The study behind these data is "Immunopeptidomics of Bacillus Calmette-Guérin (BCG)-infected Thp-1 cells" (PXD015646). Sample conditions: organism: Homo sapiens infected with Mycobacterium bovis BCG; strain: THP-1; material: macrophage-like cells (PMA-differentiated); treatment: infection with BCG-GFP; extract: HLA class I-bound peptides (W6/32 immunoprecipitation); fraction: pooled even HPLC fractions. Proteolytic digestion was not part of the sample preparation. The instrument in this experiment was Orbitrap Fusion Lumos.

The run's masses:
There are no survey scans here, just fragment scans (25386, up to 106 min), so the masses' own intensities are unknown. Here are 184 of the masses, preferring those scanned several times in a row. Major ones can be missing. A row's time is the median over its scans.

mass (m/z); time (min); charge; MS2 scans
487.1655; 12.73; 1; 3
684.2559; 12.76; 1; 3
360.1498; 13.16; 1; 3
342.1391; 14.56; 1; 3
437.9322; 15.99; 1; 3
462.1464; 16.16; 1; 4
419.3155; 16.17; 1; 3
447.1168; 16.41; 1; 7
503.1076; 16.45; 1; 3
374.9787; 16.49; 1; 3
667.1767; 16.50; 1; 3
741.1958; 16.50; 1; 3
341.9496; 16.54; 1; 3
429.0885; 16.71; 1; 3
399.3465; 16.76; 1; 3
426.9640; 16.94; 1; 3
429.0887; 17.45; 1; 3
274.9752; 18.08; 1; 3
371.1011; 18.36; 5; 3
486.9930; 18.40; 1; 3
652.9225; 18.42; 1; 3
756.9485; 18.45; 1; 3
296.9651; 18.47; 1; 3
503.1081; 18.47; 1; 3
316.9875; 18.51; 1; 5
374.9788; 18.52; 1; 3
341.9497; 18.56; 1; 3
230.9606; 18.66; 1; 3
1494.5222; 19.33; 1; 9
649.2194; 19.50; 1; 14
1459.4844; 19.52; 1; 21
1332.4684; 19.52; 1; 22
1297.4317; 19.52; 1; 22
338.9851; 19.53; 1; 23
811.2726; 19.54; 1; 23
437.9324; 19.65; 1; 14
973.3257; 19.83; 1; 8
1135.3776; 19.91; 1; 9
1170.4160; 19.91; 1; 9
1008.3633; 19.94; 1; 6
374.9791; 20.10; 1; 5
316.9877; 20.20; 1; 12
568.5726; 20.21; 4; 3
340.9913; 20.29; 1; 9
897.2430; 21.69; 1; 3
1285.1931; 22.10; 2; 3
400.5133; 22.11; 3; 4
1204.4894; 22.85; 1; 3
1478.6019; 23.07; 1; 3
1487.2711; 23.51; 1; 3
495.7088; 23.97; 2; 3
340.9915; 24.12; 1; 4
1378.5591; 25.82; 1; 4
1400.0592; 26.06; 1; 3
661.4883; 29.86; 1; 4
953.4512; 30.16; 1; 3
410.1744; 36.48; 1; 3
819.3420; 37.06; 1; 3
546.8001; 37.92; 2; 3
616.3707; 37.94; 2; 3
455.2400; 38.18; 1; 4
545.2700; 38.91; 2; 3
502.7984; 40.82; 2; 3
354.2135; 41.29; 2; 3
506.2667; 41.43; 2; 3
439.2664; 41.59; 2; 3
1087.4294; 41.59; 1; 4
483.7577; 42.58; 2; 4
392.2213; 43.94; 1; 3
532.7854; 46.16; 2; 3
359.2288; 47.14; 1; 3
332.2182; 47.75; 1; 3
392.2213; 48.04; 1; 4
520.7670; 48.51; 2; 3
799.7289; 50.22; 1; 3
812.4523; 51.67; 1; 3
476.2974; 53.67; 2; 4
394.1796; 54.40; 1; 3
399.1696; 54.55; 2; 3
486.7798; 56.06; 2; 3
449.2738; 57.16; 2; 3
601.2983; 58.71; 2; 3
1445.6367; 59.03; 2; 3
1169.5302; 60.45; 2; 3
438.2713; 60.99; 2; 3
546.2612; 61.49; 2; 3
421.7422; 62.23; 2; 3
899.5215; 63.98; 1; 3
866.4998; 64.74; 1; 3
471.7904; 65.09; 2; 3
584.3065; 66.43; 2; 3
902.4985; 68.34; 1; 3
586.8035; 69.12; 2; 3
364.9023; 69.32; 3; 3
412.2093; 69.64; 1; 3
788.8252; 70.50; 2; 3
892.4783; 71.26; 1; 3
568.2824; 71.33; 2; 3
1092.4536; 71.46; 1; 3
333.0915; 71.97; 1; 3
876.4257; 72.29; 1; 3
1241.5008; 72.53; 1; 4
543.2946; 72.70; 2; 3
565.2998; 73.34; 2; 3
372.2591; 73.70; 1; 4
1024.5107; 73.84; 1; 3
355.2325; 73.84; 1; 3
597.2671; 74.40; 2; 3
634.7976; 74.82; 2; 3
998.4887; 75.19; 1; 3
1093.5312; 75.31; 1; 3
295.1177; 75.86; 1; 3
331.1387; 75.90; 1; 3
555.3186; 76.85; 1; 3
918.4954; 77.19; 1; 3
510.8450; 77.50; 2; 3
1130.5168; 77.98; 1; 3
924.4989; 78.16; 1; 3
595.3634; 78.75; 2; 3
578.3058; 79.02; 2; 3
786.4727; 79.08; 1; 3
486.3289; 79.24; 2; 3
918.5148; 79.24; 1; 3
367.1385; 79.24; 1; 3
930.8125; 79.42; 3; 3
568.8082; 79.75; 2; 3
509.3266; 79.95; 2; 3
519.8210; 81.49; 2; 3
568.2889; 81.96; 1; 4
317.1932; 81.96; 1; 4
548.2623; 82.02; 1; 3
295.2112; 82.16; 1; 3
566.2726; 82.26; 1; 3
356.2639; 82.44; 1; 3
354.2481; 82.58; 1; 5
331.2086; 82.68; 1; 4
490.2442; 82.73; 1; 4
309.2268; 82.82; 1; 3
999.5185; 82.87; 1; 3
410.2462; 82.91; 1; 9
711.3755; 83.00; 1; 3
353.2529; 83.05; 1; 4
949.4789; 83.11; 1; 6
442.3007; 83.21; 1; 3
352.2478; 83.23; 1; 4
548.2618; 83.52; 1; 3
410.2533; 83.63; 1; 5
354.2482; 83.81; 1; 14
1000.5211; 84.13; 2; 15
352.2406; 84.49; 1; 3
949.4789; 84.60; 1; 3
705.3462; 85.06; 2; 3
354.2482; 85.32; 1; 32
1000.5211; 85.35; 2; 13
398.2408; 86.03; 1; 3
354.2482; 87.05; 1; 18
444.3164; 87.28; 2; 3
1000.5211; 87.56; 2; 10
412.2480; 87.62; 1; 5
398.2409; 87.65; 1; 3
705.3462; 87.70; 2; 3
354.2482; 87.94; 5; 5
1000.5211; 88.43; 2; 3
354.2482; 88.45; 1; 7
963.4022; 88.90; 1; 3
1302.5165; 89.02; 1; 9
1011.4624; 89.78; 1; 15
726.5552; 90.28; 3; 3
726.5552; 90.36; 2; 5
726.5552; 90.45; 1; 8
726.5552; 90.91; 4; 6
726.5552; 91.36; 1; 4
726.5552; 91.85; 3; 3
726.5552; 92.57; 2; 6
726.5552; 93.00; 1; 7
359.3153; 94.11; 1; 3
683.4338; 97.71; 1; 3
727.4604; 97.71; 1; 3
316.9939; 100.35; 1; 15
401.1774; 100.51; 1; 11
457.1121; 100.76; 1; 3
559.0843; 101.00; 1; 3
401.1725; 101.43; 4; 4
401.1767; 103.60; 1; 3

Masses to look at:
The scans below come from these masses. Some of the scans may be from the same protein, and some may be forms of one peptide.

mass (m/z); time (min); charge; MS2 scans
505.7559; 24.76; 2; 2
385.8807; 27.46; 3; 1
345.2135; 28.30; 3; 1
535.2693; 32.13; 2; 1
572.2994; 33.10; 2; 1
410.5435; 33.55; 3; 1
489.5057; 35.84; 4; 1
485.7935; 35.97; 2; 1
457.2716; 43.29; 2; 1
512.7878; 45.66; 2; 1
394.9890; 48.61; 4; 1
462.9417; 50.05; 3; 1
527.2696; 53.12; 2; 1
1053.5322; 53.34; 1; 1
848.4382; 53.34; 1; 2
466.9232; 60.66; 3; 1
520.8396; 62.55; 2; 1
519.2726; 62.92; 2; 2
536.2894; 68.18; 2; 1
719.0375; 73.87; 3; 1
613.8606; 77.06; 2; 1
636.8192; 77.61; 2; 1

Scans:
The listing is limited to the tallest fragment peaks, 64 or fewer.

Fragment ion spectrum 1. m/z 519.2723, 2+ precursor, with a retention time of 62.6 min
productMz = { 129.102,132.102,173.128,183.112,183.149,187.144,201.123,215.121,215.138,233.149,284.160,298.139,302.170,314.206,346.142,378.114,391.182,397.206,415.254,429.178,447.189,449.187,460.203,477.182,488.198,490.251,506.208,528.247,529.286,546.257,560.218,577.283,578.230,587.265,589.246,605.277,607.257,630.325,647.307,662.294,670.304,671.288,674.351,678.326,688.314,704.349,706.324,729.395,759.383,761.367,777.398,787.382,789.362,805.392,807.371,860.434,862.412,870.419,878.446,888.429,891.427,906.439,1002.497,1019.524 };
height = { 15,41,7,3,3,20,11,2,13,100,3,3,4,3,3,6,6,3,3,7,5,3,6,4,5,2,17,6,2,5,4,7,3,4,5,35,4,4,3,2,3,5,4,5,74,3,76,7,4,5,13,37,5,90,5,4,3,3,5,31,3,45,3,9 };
Proposed peptide: KMMDVTVTI - 99%
Protein: BOS complex subunit NOMO1 (NOMO1, Q15155, Homo sapiens) (or a close relative)
Peaks accounted for:
132.102	y1
173.128	int. VT-CO
183.112	int. VT-H2O
201.123	int. VT
215.138	y2-H2O
233.149	y2
284.160	int. TVT-H2O
302.170	int. TVT
314.206	y3-H2O
346.142	int. MDV
378.114	int. MMD
391.182	b3
415.254	y4-H2O
447.189	int. MDVT
477.182	int. MMDV
488.198	b4-H2O
506.208	b4
577.283	a5
587.265	b5-H2O
605.277	b5
678.326	a6
688.314	b6-H2O
706.324	b6
777.398	a7
787.382	b7-H2O
805.392	b7
878.446	a8
888.429	b8-H2O
891.427	y8-H2O
906.439	b8

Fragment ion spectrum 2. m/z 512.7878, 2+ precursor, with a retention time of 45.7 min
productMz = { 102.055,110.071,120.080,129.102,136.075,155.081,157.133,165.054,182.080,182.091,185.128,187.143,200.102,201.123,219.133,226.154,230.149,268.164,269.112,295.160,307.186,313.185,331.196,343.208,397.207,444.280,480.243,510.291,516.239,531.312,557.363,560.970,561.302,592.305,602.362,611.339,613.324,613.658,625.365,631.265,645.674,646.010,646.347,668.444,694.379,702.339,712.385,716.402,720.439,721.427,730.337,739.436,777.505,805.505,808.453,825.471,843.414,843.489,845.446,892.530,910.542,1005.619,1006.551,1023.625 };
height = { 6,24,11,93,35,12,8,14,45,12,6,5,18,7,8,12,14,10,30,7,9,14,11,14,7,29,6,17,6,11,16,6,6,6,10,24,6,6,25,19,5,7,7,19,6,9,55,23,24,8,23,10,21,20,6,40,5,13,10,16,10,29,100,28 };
Proposed peptide: QAITTKISY - 99%
Protein: Cell death-inducing p53-target protein 1 (CDIP1, Q9H305, Homo sapiens)
Peaks accounted for:
136.075	imm Y
182.080	y1
182.091	b2-H2O
200.102	b2
269.112	y2
313.185	b3
331.196	int. TTK
397.207	b4-NH3
444.280	int. ITTK
510.291	y4
611.339	y5
625.365	b6-H2O
694.379	y6-H2O
712.385	y6
739.436	b7-NH3
825.471	y7
843.489	b8

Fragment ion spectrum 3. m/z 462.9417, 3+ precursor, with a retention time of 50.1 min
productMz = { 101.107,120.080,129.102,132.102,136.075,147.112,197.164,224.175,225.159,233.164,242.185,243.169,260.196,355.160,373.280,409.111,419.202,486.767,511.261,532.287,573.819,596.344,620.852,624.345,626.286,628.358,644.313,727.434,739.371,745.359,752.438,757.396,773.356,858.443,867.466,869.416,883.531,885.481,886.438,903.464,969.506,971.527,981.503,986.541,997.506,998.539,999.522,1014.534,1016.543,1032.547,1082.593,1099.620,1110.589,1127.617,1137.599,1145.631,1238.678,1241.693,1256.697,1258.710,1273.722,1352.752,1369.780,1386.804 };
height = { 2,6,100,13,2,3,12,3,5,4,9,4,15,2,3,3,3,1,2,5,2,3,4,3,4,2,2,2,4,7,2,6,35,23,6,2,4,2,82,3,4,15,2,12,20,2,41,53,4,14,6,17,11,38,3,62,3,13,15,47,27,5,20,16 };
Proposed peptide: KLFDRPQELKL - 99%
Protein: DENN domain-containing protein 4C (DENND4C, Q5VZ89, Homo sapiens)
Peaks accounted for:
101.107	a1
120.080	imm F
132.102	y1
224.175	b2-H2O
225.159	b2-NH3
242.185	b2
243.169	y2-NH3
260.196	y2
355.160	int. PQE
373.280	y3
419.202	int. FDR
511.261	int. RPQE
532.287	int. LFDR
620.852	y10-H2O++
628.358	b10++
727.434	y6
883.531	y7
986.541	a8
997.506	b8-NH3
1014.534	b8
1099.620	a9
1110.589	b9-NH3
1127.617	b9
1145.631	y9
1238.678	b10-NH3
1241.693	y10-NH3
1258.710	y10
1386.804	precursor

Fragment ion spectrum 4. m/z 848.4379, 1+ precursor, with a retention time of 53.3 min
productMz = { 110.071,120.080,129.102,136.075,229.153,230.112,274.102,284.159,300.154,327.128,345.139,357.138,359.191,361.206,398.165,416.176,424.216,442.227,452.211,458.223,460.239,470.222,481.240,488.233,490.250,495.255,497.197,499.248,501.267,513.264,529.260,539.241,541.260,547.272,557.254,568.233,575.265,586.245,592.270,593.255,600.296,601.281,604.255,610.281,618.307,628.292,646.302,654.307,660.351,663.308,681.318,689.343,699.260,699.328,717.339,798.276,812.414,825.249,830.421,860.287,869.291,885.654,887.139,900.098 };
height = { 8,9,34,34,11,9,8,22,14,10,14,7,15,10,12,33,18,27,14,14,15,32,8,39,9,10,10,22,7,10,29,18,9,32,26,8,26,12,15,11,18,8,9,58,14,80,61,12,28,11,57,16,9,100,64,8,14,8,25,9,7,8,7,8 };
Proposed peptide: STIGESAAL - 99%
Protein: Hyaluronidase-2 (HYAL2, Q12891, Homo sapiens) (or a close relative)
Peaks accounted for:
230.112	int. SAA
274.102	int. GES
300.154	int. IGE
345.139	int. GESA
359.191	b4
361.206	y4
460.239	a5
470.222	b5-H2O
488.233	b5
490.250	y5
529.260	y6-H2O
547.272	y6
557.254	b6-H2O
575.265	b6
618.307	a7
628.292	b7-H2O
646.302	b7
660.351	y7
689.343	a8
699.328	b8-H2O
717.339	b8
830.421	precursor-H2O

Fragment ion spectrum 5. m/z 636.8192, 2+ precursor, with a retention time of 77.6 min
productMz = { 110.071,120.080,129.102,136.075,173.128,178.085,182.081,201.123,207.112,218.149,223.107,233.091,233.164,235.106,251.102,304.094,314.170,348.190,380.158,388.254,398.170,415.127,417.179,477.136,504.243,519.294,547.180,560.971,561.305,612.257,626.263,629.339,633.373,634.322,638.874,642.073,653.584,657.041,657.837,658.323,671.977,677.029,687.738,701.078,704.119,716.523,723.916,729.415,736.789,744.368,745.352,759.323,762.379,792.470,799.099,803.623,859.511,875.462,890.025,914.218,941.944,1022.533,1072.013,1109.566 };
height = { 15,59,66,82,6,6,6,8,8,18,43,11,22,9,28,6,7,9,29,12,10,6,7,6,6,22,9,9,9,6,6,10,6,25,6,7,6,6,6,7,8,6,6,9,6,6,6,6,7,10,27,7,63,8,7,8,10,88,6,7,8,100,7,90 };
Proposed peptide: YSFLQDMGLKA - 99%
Protein: Alpha-2-macroglobulin (A2M, Q7SIH1, Bos taurus), a common contaminant
Peaks accounted for:
120.080	imm F
136.075	imm Y
201.123	y2-NH3
207.112	int. SF-CO
218.149	y2
223.107	a2
233.091	b2-H2O
235.106	int. SF
251.102	b2
304.094	int. DMG
348.190	int. SFL
380.158	b3-H2O
388.254	y4
398.170	b3
417.179	int. DMGL
504.243	int. FLQD
519.294	y5
634.322	y6
744.368	y7-H2O
745.352	y7-NH3
762.379	y7
875.462	y8
1022.533	y9
1109.566	y10

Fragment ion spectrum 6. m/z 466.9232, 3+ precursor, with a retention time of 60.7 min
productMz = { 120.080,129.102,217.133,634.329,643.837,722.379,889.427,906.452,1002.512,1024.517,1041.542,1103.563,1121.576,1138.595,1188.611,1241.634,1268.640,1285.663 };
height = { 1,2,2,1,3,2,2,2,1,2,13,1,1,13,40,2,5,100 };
Proposed peptide: IPFYRGERITF - 90%
Protein: BOS complex subunit NOMO1 (NOMO1, Q15155, Homo sapiens) (or a close relative)
Peaks accounted for:
120.080	imm F
634.329	y10-H2O++
722.379	y6
1002.512	b8-NH3
1024.517	y8-NH3
1041.542	y8
1188.611	y9
1268.640	y10-NH3
1285.663	y10

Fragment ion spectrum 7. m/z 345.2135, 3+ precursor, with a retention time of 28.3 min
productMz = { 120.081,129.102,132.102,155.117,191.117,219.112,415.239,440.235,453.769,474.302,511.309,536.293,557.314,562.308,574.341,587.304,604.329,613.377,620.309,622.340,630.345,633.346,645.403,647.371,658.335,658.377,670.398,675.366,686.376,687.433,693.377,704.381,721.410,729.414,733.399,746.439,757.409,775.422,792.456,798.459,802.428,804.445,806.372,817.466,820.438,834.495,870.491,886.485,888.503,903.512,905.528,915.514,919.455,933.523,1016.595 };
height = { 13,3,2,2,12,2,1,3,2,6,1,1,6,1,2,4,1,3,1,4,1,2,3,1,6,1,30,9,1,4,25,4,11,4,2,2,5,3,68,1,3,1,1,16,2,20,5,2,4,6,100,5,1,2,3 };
Proposed peptide: KAFGRSRVL - 99%
Protein: Zinc finger protein 141 (ZNF141, Q15928, Homo sapiens)
Peaks accounted for:
120.081	imm F
132.102	y1
191.117	int. AF-CO
219.112	int. AF
474.302	y4
613.377	y5-NH3
630.345	b6-NH3
647.371	b6
670.398	y6-NH3
687.433	y6
817.466	y7-NH3
834.495	y7
888.503	y8-NH3
905.528	y8

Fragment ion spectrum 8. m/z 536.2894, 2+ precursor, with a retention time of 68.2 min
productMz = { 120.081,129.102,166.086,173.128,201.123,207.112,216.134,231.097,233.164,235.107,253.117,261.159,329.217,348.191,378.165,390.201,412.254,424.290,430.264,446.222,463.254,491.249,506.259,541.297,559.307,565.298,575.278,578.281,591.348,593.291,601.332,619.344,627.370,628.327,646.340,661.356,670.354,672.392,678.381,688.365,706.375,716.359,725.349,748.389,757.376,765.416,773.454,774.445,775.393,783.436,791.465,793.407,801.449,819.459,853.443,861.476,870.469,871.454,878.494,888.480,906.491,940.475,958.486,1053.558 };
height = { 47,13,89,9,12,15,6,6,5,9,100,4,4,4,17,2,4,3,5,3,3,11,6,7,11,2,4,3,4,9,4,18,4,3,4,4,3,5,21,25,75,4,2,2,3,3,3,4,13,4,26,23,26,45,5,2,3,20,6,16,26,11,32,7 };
Proposed peptide: LSKTEFLSF - 99%
Protein: Protein S100-A11 (S100A11, P31949, Homo sapiens)
Peaks accounted for:
120.081	imm F
166.086	y1
173.128	a2
201.123	b2
216.134	int. SK
231.097	int. TE
233.164	int. FL-CO
235.107	y2-H2O
253.117	y2
261.159	int. FL
329.217	b3
348.191	y3-H2O
378.165	int. TEF
390.201	int. EFL
412.254	b4-H2O
430.264	b4
446.222	int. SKTE
491.249	int. TEFL
506.259	int. KTEF
541.297	b5-H2O
559.307	b5
678.381	a6
688.365	b6-H2O
706.375	b6
725.349	y6-H2O
791.465	a7
801.449	b7-H2O
819.459	b7
853.443	y7-H2O
871.454	y7
878.494	a8
888.480	b8-H2O
906.491	b8
940.475	y8-H2O
958.486	y8

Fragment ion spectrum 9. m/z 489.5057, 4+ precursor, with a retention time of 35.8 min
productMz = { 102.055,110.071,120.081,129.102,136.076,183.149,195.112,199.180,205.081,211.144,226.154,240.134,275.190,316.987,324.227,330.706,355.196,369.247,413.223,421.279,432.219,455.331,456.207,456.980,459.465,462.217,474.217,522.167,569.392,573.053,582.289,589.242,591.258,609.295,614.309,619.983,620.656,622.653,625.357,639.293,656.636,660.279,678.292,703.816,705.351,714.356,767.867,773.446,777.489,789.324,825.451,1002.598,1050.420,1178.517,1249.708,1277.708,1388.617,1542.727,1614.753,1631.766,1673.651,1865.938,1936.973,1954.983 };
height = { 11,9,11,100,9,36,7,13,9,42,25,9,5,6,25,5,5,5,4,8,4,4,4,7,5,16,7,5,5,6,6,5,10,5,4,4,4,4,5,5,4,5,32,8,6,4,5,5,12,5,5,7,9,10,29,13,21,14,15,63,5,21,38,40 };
Proposed peptide: PLLPKEVKNEESEKEDA - 99%
Protein: Large ribosomal subunit protein uL1m (MRPL1, Q9BYD6, Homo sapiens)
Peaks accounted for:
102.055	imm E
183.149	a2
205.081	y2
211.144	b2
226.154	int. PK
275.190	b5++
324.227	b3
330.706	b6-H2O++
355.196	int. PKE
421.279	b4
462.217	y4
474.217	int. ESEK
582.289	y15+++
591.258	y5
619.983	y16+++
622.653	b16+++
639.293	y11++
660.279	y6-H2O
678.292	y6
703.816	y12++
767.867	y13++
777.489	b7
789.324	y7-H2O
1002.598	b9-NH3
1050.420	y9
1178.517	y10
1249.708	a11
1277.708	b11
1388.617	y12-H2O
1614.753	y14-NH3
1631.766	y14
1865.938	b16
1954.983	precursor

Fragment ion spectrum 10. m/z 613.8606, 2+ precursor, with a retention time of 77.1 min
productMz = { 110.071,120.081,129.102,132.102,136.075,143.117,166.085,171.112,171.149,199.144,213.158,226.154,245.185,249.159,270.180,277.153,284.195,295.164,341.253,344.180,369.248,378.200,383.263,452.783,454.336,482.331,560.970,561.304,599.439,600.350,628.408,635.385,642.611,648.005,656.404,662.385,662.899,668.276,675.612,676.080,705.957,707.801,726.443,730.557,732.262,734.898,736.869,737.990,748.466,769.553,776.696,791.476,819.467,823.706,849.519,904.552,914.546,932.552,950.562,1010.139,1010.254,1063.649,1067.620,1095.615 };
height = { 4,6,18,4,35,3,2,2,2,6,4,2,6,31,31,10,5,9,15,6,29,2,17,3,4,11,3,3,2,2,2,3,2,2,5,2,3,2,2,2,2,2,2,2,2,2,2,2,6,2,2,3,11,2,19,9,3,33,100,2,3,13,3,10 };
Proposed peptide: YLTTLRALYL - 99%
Protein: Ras suppressor protein 1 (RSU1, Q15404, Homo sapiens)
Peaks accounted for:
132.102	y1
136.075	imm Y
249.159	a2
277.153	b2
295.164	y2
378.200	b3
635.385	y5
748.466	y6
791.476	a7
819.467	b7
849.519	y7
904.552	a8
914.546	b8-H2O
932.552	b8
950.562	y8
1063.649	y9
1067.620	a9
1095.615	b9

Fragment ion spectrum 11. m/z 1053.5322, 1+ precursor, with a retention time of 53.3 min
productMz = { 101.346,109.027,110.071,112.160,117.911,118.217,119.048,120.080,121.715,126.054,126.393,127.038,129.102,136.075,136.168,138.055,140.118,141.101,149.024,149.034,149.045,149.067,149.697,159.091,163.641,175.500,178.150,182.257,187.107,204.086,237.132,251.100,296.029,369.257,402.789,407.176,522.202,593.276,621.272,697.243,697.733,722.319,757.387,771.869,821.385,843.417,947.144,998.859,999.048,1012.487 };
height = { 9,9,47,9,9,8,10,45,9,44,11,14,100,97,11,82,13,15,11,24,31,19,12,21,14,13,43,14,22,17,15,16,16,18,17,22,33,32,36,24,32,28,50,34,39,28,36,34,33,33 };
Compared with scan 1, this peptide measures about 15.99 Da heavier. Shifted by that mass: that scan's b3 to 407.176, b4 to 522.202, b5 to 621.272, b6 to 722.319, b7 to 821.385.
Proposed peptide: KMM[Oxidation]DVTVTI - 70%; else KM[Oxidation]MDVTVTI - 20%
Localization is not certain.
Protein: BOS complex subunit NOMO1 (NOMO1, Q15155, Homo sapiens) (or a close relative)
Peaks accounted for (first sequence):
407.176	b3
522.202	b4
593.276	a5
621.272	b5
722.319	b6
757.387	b7-CH4SO
821.385	b7

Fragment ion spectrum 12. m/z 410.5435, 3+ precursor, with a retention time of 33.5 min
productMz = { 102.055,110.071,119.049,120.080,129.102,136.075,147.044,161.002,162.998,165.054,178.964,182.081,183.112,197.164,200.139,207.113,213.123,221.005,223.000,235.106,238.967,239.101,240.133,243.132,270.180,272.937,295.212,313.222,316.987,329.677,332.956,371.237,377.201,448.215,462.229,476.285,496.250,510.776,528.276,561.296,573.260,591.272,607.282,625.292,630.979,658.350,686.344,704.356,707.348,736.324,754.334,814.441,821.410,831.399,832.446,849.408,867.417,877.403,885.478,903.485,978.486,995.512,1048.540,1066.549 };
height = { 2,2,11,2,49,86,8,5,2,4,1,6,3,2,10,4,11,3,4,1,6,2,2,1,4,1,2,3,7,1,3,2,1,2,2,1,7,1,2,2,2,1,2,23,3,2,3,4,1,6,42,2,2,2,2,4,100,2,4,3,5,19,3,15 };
Proposed peptide: YAKLEERTGY - 99%
Protein: Zinc finger Ran-binding domain-containing protein 2 (ZRANB2, O95218, Homo sapiens)
Peaks accounted for:
102.055	imm E
136.075	imm Y
182.081	y1
200.139	int. AK
207.113	a2
235.106	b2
239.101	y2
243.132	int. LE
313.222	int. AKL
476.285	b4
496.250	y4
528.276	int. LEER
607.282	y5-H2O
625.292	y5
736.324	y6-H2O
754.334	y6
849.408	y7-H2O
867.417	y7
978.486	y8-NH3
995.512	y8
1048.540	b9
1066.549	y9

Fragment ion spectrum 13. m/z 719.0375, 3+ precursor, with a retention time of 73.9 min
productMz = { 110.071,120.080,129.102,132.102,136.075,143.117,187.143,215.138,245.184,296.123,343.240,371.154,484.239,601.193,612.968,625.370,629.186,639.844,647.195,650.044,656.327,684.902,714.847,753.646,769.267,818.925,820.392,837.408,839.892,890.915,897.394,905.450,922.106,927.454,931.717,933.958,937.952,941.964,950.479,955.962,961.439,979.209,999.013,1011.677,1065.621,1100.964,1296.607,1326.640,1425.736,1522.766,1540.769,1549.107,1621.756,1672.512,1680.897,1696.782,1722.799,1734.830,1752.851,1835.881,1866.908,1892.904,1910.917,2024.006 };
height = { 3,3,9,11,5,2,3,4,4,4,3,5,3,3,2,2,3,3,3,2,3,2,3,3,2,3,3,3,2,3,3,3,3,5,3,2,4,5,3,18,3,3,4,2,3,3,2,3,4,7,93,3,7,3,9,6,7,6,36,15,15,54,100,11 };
Proposed peptide: LTIENEHIRATFDPDTGLL - 99%
Protein: Lysosomal alpha-mannosidase (MAN2B1, O00754, Homo sapiens)
Peaks accounted for:
110.071	imm H
120.080	imm F
132.102	y1
187.143	a2
215.138	b2
245.184	y2
371.154	int. PDTG
484.239	int. PDTGL
639.844	b11++
837.408	b7
927.454	b16++
955.962	b17++
1425.736	b12
1522.766	b13-H2O
1540.769	b13
1734.830	b15-H2O
1752.851	b15
1835.881	b16-H2O
1892.904	b17-H2O
1910.917	b17
2024.006	b18

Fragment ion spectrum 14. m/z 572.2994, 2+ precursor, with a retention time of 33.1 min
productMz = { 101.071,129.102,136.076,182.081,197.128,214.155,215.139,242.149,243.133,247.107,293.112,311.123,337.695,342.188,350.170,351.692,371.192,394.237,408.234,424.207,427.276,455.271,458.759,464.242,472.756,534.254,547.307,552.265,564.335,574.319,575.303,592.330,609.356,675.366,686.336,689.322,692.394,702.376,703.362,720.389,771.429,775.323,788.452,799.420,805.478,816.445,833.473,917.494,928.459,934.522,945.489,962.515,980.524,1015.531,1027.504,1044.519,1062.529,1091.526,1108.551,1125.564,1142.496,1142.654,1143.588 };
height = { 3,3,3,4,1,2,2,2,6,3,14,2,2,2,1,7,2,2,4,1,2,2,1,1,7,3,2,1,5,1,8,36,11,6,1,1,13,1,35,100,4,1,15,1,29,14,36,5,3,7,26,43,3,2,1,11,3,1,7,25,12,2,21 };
Proposed peptide: QGRIHQIEY - 99%
Protein: Proteasome subunit alpha type-1 (PSMA1, P25786, Homo sapiens)
Peaks accounted for:
101.071	a1
136.076	imm Y
182.081	y1
214.155	int. QI-CO
215.139	int. IE-CO
242.149	int. QI
243.133	int. IE
293.112	y2-H2O
311.123	y2
342.188	b3
351.692	b6-H2O++
371.192	int. QIE
408.234	b7-H2O++
424.207	y3
427.276	a4
455.271	b4
472.756	b8-H2O++
534.254	y4-H2O
552.265	y4
564.335	a5
574.319	b5-H2O
575.303	b5-NH3
592.330	b5
689.322	y5
692.394	a6
702.376	b6-H2O
703.362	b6-NH3
720.389	b6
805.478	a7
816.445	b7-NH3
833.473	b7
934.522	a8
945.489	b8-NH3
962.515	b8
1015.531	y8
1143.588	precursor

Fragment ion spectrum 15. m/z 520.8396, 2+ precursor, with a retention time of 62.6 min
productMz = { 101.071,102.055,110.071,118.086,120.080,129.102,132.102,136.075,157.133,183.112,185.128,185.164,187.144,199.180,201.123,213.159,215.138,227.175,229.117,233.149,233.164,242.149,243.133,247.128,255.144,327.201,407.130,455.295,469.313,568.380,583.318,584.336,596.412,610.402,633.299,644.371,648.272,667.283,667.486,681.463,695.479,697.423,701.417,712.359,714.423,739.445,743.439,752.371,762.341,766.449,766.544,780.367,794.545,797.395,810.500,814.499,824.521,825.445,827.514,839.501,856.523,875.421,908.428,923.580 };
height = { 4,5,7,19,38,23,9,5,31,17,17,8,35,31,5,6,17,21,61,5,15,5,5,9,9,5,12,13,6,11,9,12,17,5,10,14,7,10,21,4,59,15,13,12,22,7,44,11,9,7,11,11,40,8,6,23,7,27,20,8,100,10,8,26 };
Proposed peptide: LLIKQVVEV - 99%
Protein: RCC1 and BTB domain-containing protein 1 (RCBTB1, Q8NDN9, Homo sapiens)
Peaks accounted for:
101.071	imm Q
102.055	imm E
118.086	y1
199.180	a2
227.175	b2
229.117	y2-H2O
247.128	y2
327.201	int. QVV
455.295	y8-H2O++
469.313	int. IKQV
596.412	b5
667.486	a6
695.479	b6
701.417	y6
794.545	b7
814.499	y7

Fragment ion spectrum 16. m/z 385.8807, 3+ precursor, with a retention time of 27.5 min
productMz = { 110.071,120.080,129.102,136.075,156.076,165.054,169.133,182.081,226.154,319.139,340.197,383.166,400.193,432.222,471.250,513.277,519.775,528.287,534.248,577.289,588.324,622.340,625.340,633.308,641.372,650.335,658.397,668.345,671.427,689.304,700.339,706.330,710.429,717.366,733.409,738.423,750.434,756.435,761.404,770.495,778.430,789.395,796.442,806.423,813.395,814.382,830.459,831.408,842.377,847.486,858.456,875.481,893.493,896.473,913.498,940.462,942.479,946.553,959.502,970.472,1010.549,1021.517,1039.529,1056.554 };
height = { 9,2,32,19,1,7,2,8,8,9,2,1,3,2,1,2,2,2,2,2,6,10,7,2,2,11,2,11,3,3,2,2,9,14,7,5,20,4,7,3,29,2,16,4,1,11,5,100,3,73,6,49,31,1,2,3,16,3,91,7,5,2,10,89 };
Proposed peptide: VPKNERLHY - 99%
Protein: RNA cytosine C(5)-methyltransferase NSUN2 (NSUN2, Q08J23, Homo sapiens)
Peaks accounted for:
110.071	imm H
136.075	imm Y
169.133	a2
182.081	y1
226.154	int. PK
319.139	y2
340.197	int. PKN
400.193	int. NER
432.222	y3
471.250	y7-H2O++
513.277	int. NERL
519.775	y8-H2O++
528.287	int. KNER
588.324	y4
625.340	int. PKNER
700.339	y5-NH3
717.366	y5
738.423	int. PKNERL
813.395	y6-H2O
814.382	y6-NH3
831.408	y6
942.479	y7-NH3
959.502	y7
1039.529	y8-NH3
1056.554	y8

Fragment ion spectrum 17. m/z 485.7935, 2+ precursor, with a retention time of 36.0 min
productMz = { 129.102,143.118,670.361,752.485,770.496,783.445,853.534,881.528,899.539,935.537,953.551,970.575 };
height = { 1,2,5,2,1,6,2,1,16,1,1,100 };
Proposed peptide: GLLGRVREA - 90%
Protein: Coiled-coil domain-containing protein 22 (CCDC22, O60826, Homo sapiens)
Peaks accounted for:
143.118	a2
670.361	y6-NH3
752.485	b7
783.445	y7-NH3
853.534	a8
881.528	b8
970.575	precursor

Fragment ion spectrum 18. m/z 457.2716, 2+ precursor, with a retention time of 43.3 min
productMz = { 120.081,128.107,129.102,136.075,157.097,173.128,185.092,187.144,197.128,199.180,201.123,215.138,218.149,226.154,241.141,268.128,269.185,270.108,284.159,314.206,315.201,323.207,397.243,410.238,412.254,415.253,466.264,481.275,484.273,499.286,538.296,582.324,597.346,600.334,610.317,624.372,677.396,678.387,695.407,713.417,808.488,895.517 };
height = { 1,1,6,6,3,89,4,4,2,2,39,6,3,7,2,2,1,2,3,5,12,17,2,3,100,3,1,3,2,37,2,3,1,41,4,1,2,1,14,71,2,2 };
Proposed peptide: SLLTSPPKA - 99%
Protein: E3 ubiquitin-protein ligase TRIP12 (TRIP12, Q14669, Homo sapiens)
Peaks accounted for:
157.097	int. SP-CO
173.128	a2
185.092	int. SP
187.144	int. LT-CO
197.128	int. LT-H2O
201.123	b2
215.138	int. LT
218.149	y2
226.154	int. PK
241.141	y5-H2O++
314.206	b3
315.201	y3
323.207	int. PPK
397.243	b4-H2O
410.238	int. SPPK
412.254	y4
415.253	b4
481.275	y5-H2O
484.273	b5-H2O
499.286	y5
582.324	y6-H2O
600.334	y6
695.407	y7-H2O
713.417	y7
808.488	y8-H2O

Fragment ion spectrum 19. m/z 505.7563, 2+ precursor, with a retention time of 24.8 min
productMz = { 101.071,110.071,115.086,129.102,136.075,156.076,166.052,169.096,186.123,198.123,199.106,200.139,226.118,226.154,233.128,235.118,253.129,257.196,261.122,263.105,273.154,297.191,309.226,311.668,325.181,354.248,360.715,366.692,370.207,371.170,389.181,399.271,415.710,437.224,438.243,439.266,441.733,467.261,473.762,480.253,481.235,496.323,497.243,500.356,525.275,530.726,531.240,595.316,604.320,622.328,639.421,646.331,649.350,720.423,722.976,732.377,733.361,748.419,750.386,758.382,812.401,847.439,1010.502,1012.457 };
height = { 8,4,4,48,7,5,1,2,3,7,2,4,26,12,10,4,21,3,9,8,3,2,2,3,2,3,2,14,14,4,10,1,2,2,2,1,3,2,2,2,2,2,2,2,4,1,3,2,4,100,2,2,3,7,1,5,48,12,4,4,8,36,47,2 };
Proposed peptide: YPQPSGKPH - 99%
Protein: Transcription factor HIVEP3 (HIVEP3, Q5T1R4, Homo sapiens)
Peaks accounted for:
101.071	imm Q
110.071	imm H
136.075	imm Y
156.076	y1
186.123	int. GK
198.123	int. PQ-CO
226.118	int. PQ
226.154	int. KP
233.128	a2
235.118	y2-H2O
253.129	y2
261.122	b2
273.154	int. SGK
311.668	y6++
366.692	y7-H2O++
370.207	int. PSGK
371.170	b3-H2O
389.181	b3
415.710	y8-NH3++
438.243	y4
467.261	int. PSGKP
497.243	precursor-NH3++
525.275	y5
595.316	int. PQPSGK
604.320	y6-H2O
622.328	y6
732.377	y7-H2O
733.361	y7-NH3
750.386	y7
758.382	b7
847.439	y8
1010.502	precursor

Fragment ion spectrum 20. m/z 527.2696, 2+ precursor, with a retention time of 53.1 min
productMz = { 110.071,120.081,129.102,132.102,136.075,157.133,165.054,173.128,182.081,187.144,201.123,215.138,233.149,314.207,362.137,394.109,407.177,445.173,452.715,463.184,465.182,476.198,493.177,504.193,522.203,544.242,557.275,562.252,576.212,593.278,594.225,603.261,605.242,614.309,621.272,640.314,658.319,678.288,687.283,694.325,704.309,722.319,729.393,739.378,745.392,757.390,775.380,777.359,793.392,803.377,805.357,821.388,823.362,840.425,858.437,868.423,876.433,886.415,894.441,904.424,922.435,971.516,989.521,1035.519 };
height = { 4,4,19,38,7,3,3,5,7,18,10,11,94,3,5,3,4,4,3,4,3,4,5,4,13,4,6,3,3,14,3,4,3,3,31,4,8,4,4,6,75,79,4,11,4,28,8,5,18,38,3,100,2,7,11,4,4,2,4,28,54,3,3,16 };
Relative to scan 1, the neutral mass is about 15.99 Da heavier. Recurring here: scan 1's y1 and y2. Shifted by that mass: that scan's b3 to 407.177, b4 to 522.203, b5 to 621.272, b6 to 722.319, b7 to 821.388.
Proposed peptide: KMM[Oxidation]DVTVTI - 55%; else KM[Oxidation]MDVTVTI - 45%
Localization is not certain.
Protein: BOS complex subunit NOMO1 (NOMO1, Q15155, Homo sapiens) (or a close relative)
Peaks accounted for (first sequence):
132.102	y1
173.128	int. VT-CO
201.123	int. VT
215.138	y2-H2O
233.149	y2
314.207	y3-H2O
362.137	int. M[Oxidation]DV
394.109	int. MM[Oxidation]D
407.177	b3
452.715	b8-H2O++
463.184	int. M[Oxidation]DVT
493.177	int. MM[Oxidation]DV
504.193	b4-H2O
522.203	b4
557.275	b5-CH4SO
593.278	a5
603.261	b5-H2O
621.272	b5
658.319	b6-CH4SO
694.325	a6
704.309	b6-H2O
722.319	b6
757.390	b7-CH4SO
793.392	a7
803.377	b7-H2O
821.388	b7
858.437	b8-CH4SO
894.441	a8
904.424	b8-H2O
922.435	b8

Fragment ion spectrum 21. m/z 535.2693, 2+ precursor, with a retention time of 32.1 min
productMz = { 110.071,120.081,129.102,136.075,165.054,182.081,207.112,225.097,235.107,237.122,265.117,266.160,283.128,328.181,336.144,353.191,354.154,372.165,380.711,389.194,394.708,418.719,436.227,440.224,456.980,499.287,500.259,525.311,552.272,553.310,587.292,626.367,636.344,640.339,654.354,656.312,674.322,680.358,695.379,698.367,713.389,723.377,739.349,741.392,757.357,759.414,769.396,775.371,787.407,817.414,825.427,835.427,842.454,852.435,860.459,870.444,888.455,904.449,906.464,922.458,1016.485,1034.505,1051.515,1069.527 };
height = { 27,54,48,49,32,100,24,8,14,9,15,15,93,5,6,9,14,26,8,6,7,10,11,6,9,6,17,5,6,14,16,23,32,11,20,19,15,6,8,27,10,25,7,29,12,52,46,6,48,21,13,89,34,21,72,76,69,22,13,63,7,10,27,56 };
Proposed peptide: FSHKSSLTY - 99%
Protein: Zinc finger protein 765 (ZNF765, Q7L2R6, Homo sapiens)
Peaks accounted for:
110.071	imm H
120.081	imm F
136.075	imm Y
182.081	y1
207.112	a2
225.097	int. SH
235.107	b2
265.117	y2-H2O
266.160	int. HK
283.128	y2
353.191	int. SHK
354.154	b3-H2O
372.165	b3
440.224	int. SHKS
500.259	b4
587.292	b5
656.312	b6-H2O
674.322	b6
680.358	y6-H2O
698.367	y6
759.414	a7
769.396	b7-H2O
787.407	b7
817.414	y7-H2O
835.427	y7
860.459	a8
870.444	b8-H2O
888.455	b8
904.449	y8-H2O
922.458	y8
1069.527	precursor

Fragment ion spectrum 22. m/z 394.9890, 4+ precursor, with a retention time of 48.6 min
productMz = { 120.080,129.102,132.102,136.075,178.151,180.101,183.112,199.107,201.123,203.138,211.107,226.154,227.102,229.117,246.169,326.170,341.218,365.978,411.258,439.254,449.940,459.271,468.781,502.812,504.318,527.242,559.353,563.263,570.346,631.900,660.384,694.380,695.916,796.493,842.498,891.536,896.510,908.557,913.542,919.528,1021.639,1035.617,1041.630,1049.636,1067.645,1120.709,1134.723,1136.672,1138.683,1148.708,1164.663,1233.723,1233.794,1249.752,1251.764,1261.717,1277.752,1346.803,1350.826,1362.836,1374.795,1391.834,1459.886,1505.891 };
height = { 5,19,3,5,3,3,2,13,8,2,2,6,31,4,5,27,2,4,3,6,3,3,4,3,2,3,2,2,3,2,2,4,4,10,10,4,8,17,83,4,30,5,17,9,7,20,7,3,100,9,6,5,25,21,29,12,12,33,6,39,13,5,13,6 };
Proposed peptide: PEVLPKPRMRGLLA - 99%
Protein: Cytochrome c oxidase subunit 6C (COX6C, P09669, Homo sapiens)
Peaks accounted for:
199.107	a2
201.123	int. EV-CO
203.138	y2
211.107	int. EV-H2O
226.154	int. PK
227.102	b2
229.117	int. EV
326.170	b3
411.258	a4
439.254	b4
660.384	y6
896.510	y8-NH3
913.542	y8
1041.630	y9
1138.683	y10
1233.723	a11
1251.764	y11
1261.717	b11
1346.803	a12
1350.826	y12
1374.795	b12

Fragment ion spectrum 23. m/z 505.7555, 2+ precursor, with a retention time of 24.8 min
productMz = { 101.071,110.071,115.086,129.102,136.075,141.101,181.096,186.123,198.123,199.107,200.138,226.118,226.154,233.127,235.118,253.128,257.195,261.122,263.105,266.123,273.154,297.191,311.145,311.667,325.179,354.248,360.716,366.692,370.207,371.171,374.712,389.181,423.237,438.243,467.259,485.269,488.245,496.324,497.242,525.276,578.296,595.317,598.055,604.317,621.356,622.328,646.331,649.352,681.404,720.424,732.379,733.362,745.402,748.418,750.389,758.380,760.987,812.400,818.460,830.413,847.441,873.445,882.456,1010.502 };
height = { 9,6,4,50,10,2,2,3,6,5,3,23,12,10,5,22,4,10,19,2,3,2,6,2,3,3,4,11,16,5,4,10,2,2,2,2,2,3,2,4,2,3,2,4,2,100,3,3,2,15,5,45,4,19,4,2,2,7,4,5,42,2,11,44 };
Same precursor as scan 19 and at about the same time. Recurring here: that scan's b7, y2, y4, y5, y6, y6++, y7 and y8.
Proposed peptide: YPQPSGKPH - 99%
Protein: Transcription factor HIVEP3 (HIVEP3, Q5T1R4, Homo sapiens)
Peaks accounted for:
101.071	imm Q
110.071	imm H
136.075	imm Y
186.123	int. GK
198.123	int. PQ-CO
226.118	int. PQ
226.154	int. KP
233.127	a2
235.118	y2-H2O
253.128	y2
261.122	b2
273.154	int. SGK
311.667	y6++
366.692	y7-H2O++
370.207	int. PSGK
371.171	b3-H2O
389.181	b3
438.243	y4
467.259	int. PSGKP
497.242	precursor-NH3++
525.276	y5
595.317	int. PQPSGK
604.317	y6-H2O
622.328	y6
732.379	y7-H2O
733.362	y7-NH3
750.389	y7
758.380	b7
830.413	y8-NH3
847.441	y8
1010.502	precursor
Apparently also in the isolation window: GAHVRQVPM[Oxidation] (2+, m/z 505.76): y2 263.105, b3 266.123, y5 646.331, b6 649.352, y6 745.402, b7 748.418, y7 882.456

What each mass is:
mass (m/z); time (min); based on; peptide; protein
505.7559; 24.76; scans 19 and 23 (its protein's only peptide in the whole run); YPQPSGKPH; HIVEP3 (rests on one peptide)
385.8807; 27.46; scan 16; VPKNERLHY; NSUN2
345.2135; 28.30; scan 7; KAFGRSRVL; ZNF141
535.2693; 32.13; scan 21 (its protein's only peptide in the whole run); FSHKSSLTY; ZNF765 (rests on one peptide)
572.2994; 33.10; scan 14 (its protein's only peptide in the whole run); QGRIHQIEY; PSMA1 (rests on one peptide)
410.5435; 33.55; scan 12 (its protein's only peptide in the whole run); YAKLEERTGY; ZRANB2 (rests on one peptide)
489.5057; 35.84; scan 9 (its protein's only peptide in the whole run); PLLPKEVKNEESEKEDA; MRPL1 (rests on one peptide)
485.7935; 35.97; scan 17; GLLGRVREA; CCDC22
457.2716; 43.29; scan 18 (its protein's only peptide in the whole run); SLLTSPPKA; TRIP12 (rests on one peptide)
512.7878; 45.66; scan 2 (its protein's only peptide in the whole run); QAITTKISY; CDIP1 (rests on one peptide)
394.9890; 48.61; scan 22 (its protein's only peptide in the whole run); PEVLPKPRMRGLLA; COX6C (rests on one peptide)
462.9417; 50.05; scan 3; KLFDRPQELKL; DENND4C
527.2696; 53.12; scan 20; KMM[Oxidation]DVTVTI (site uncertain); NOMO1 (or a close relative)
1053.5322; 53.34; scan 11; KMM[Oxidation]DVTVTI (site uncertain); NOMO1 (or a close relative)
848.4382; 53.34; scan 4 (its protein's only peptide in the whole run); STIGESAAL; HYAL2 (or a close relative) (rests on one peptide)
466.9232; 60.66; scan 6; IPFYRGERITF; NOMO1 (or a close relative)
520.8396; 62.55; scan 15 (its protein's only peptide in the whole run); LLIKQVVEV; RCBTB1 (rests on one peptide)
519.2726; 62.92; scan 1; KMMDVTVTI; NOMO1 (or a close relative)
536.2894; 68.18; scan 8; LSKTEFLSF; S100A11
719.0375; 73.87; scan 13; LTIENEHIRATFDPDTGLL; MAN2B1
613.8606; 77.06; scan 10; YLTTLRALYL; RSU1
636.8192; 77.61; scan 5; YSFLQDMGLKA; A2M of Bos taurus, a contaminant

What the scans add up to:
- Scans 1, 6, 11 and 20: 2 peptides of BOS complex subunit NOMO1 (NOMO1, Q15155, Homo sapiens). These scans cover residues 292-302 and 676-684 of its 1222 residues. Each could also come from a close relative.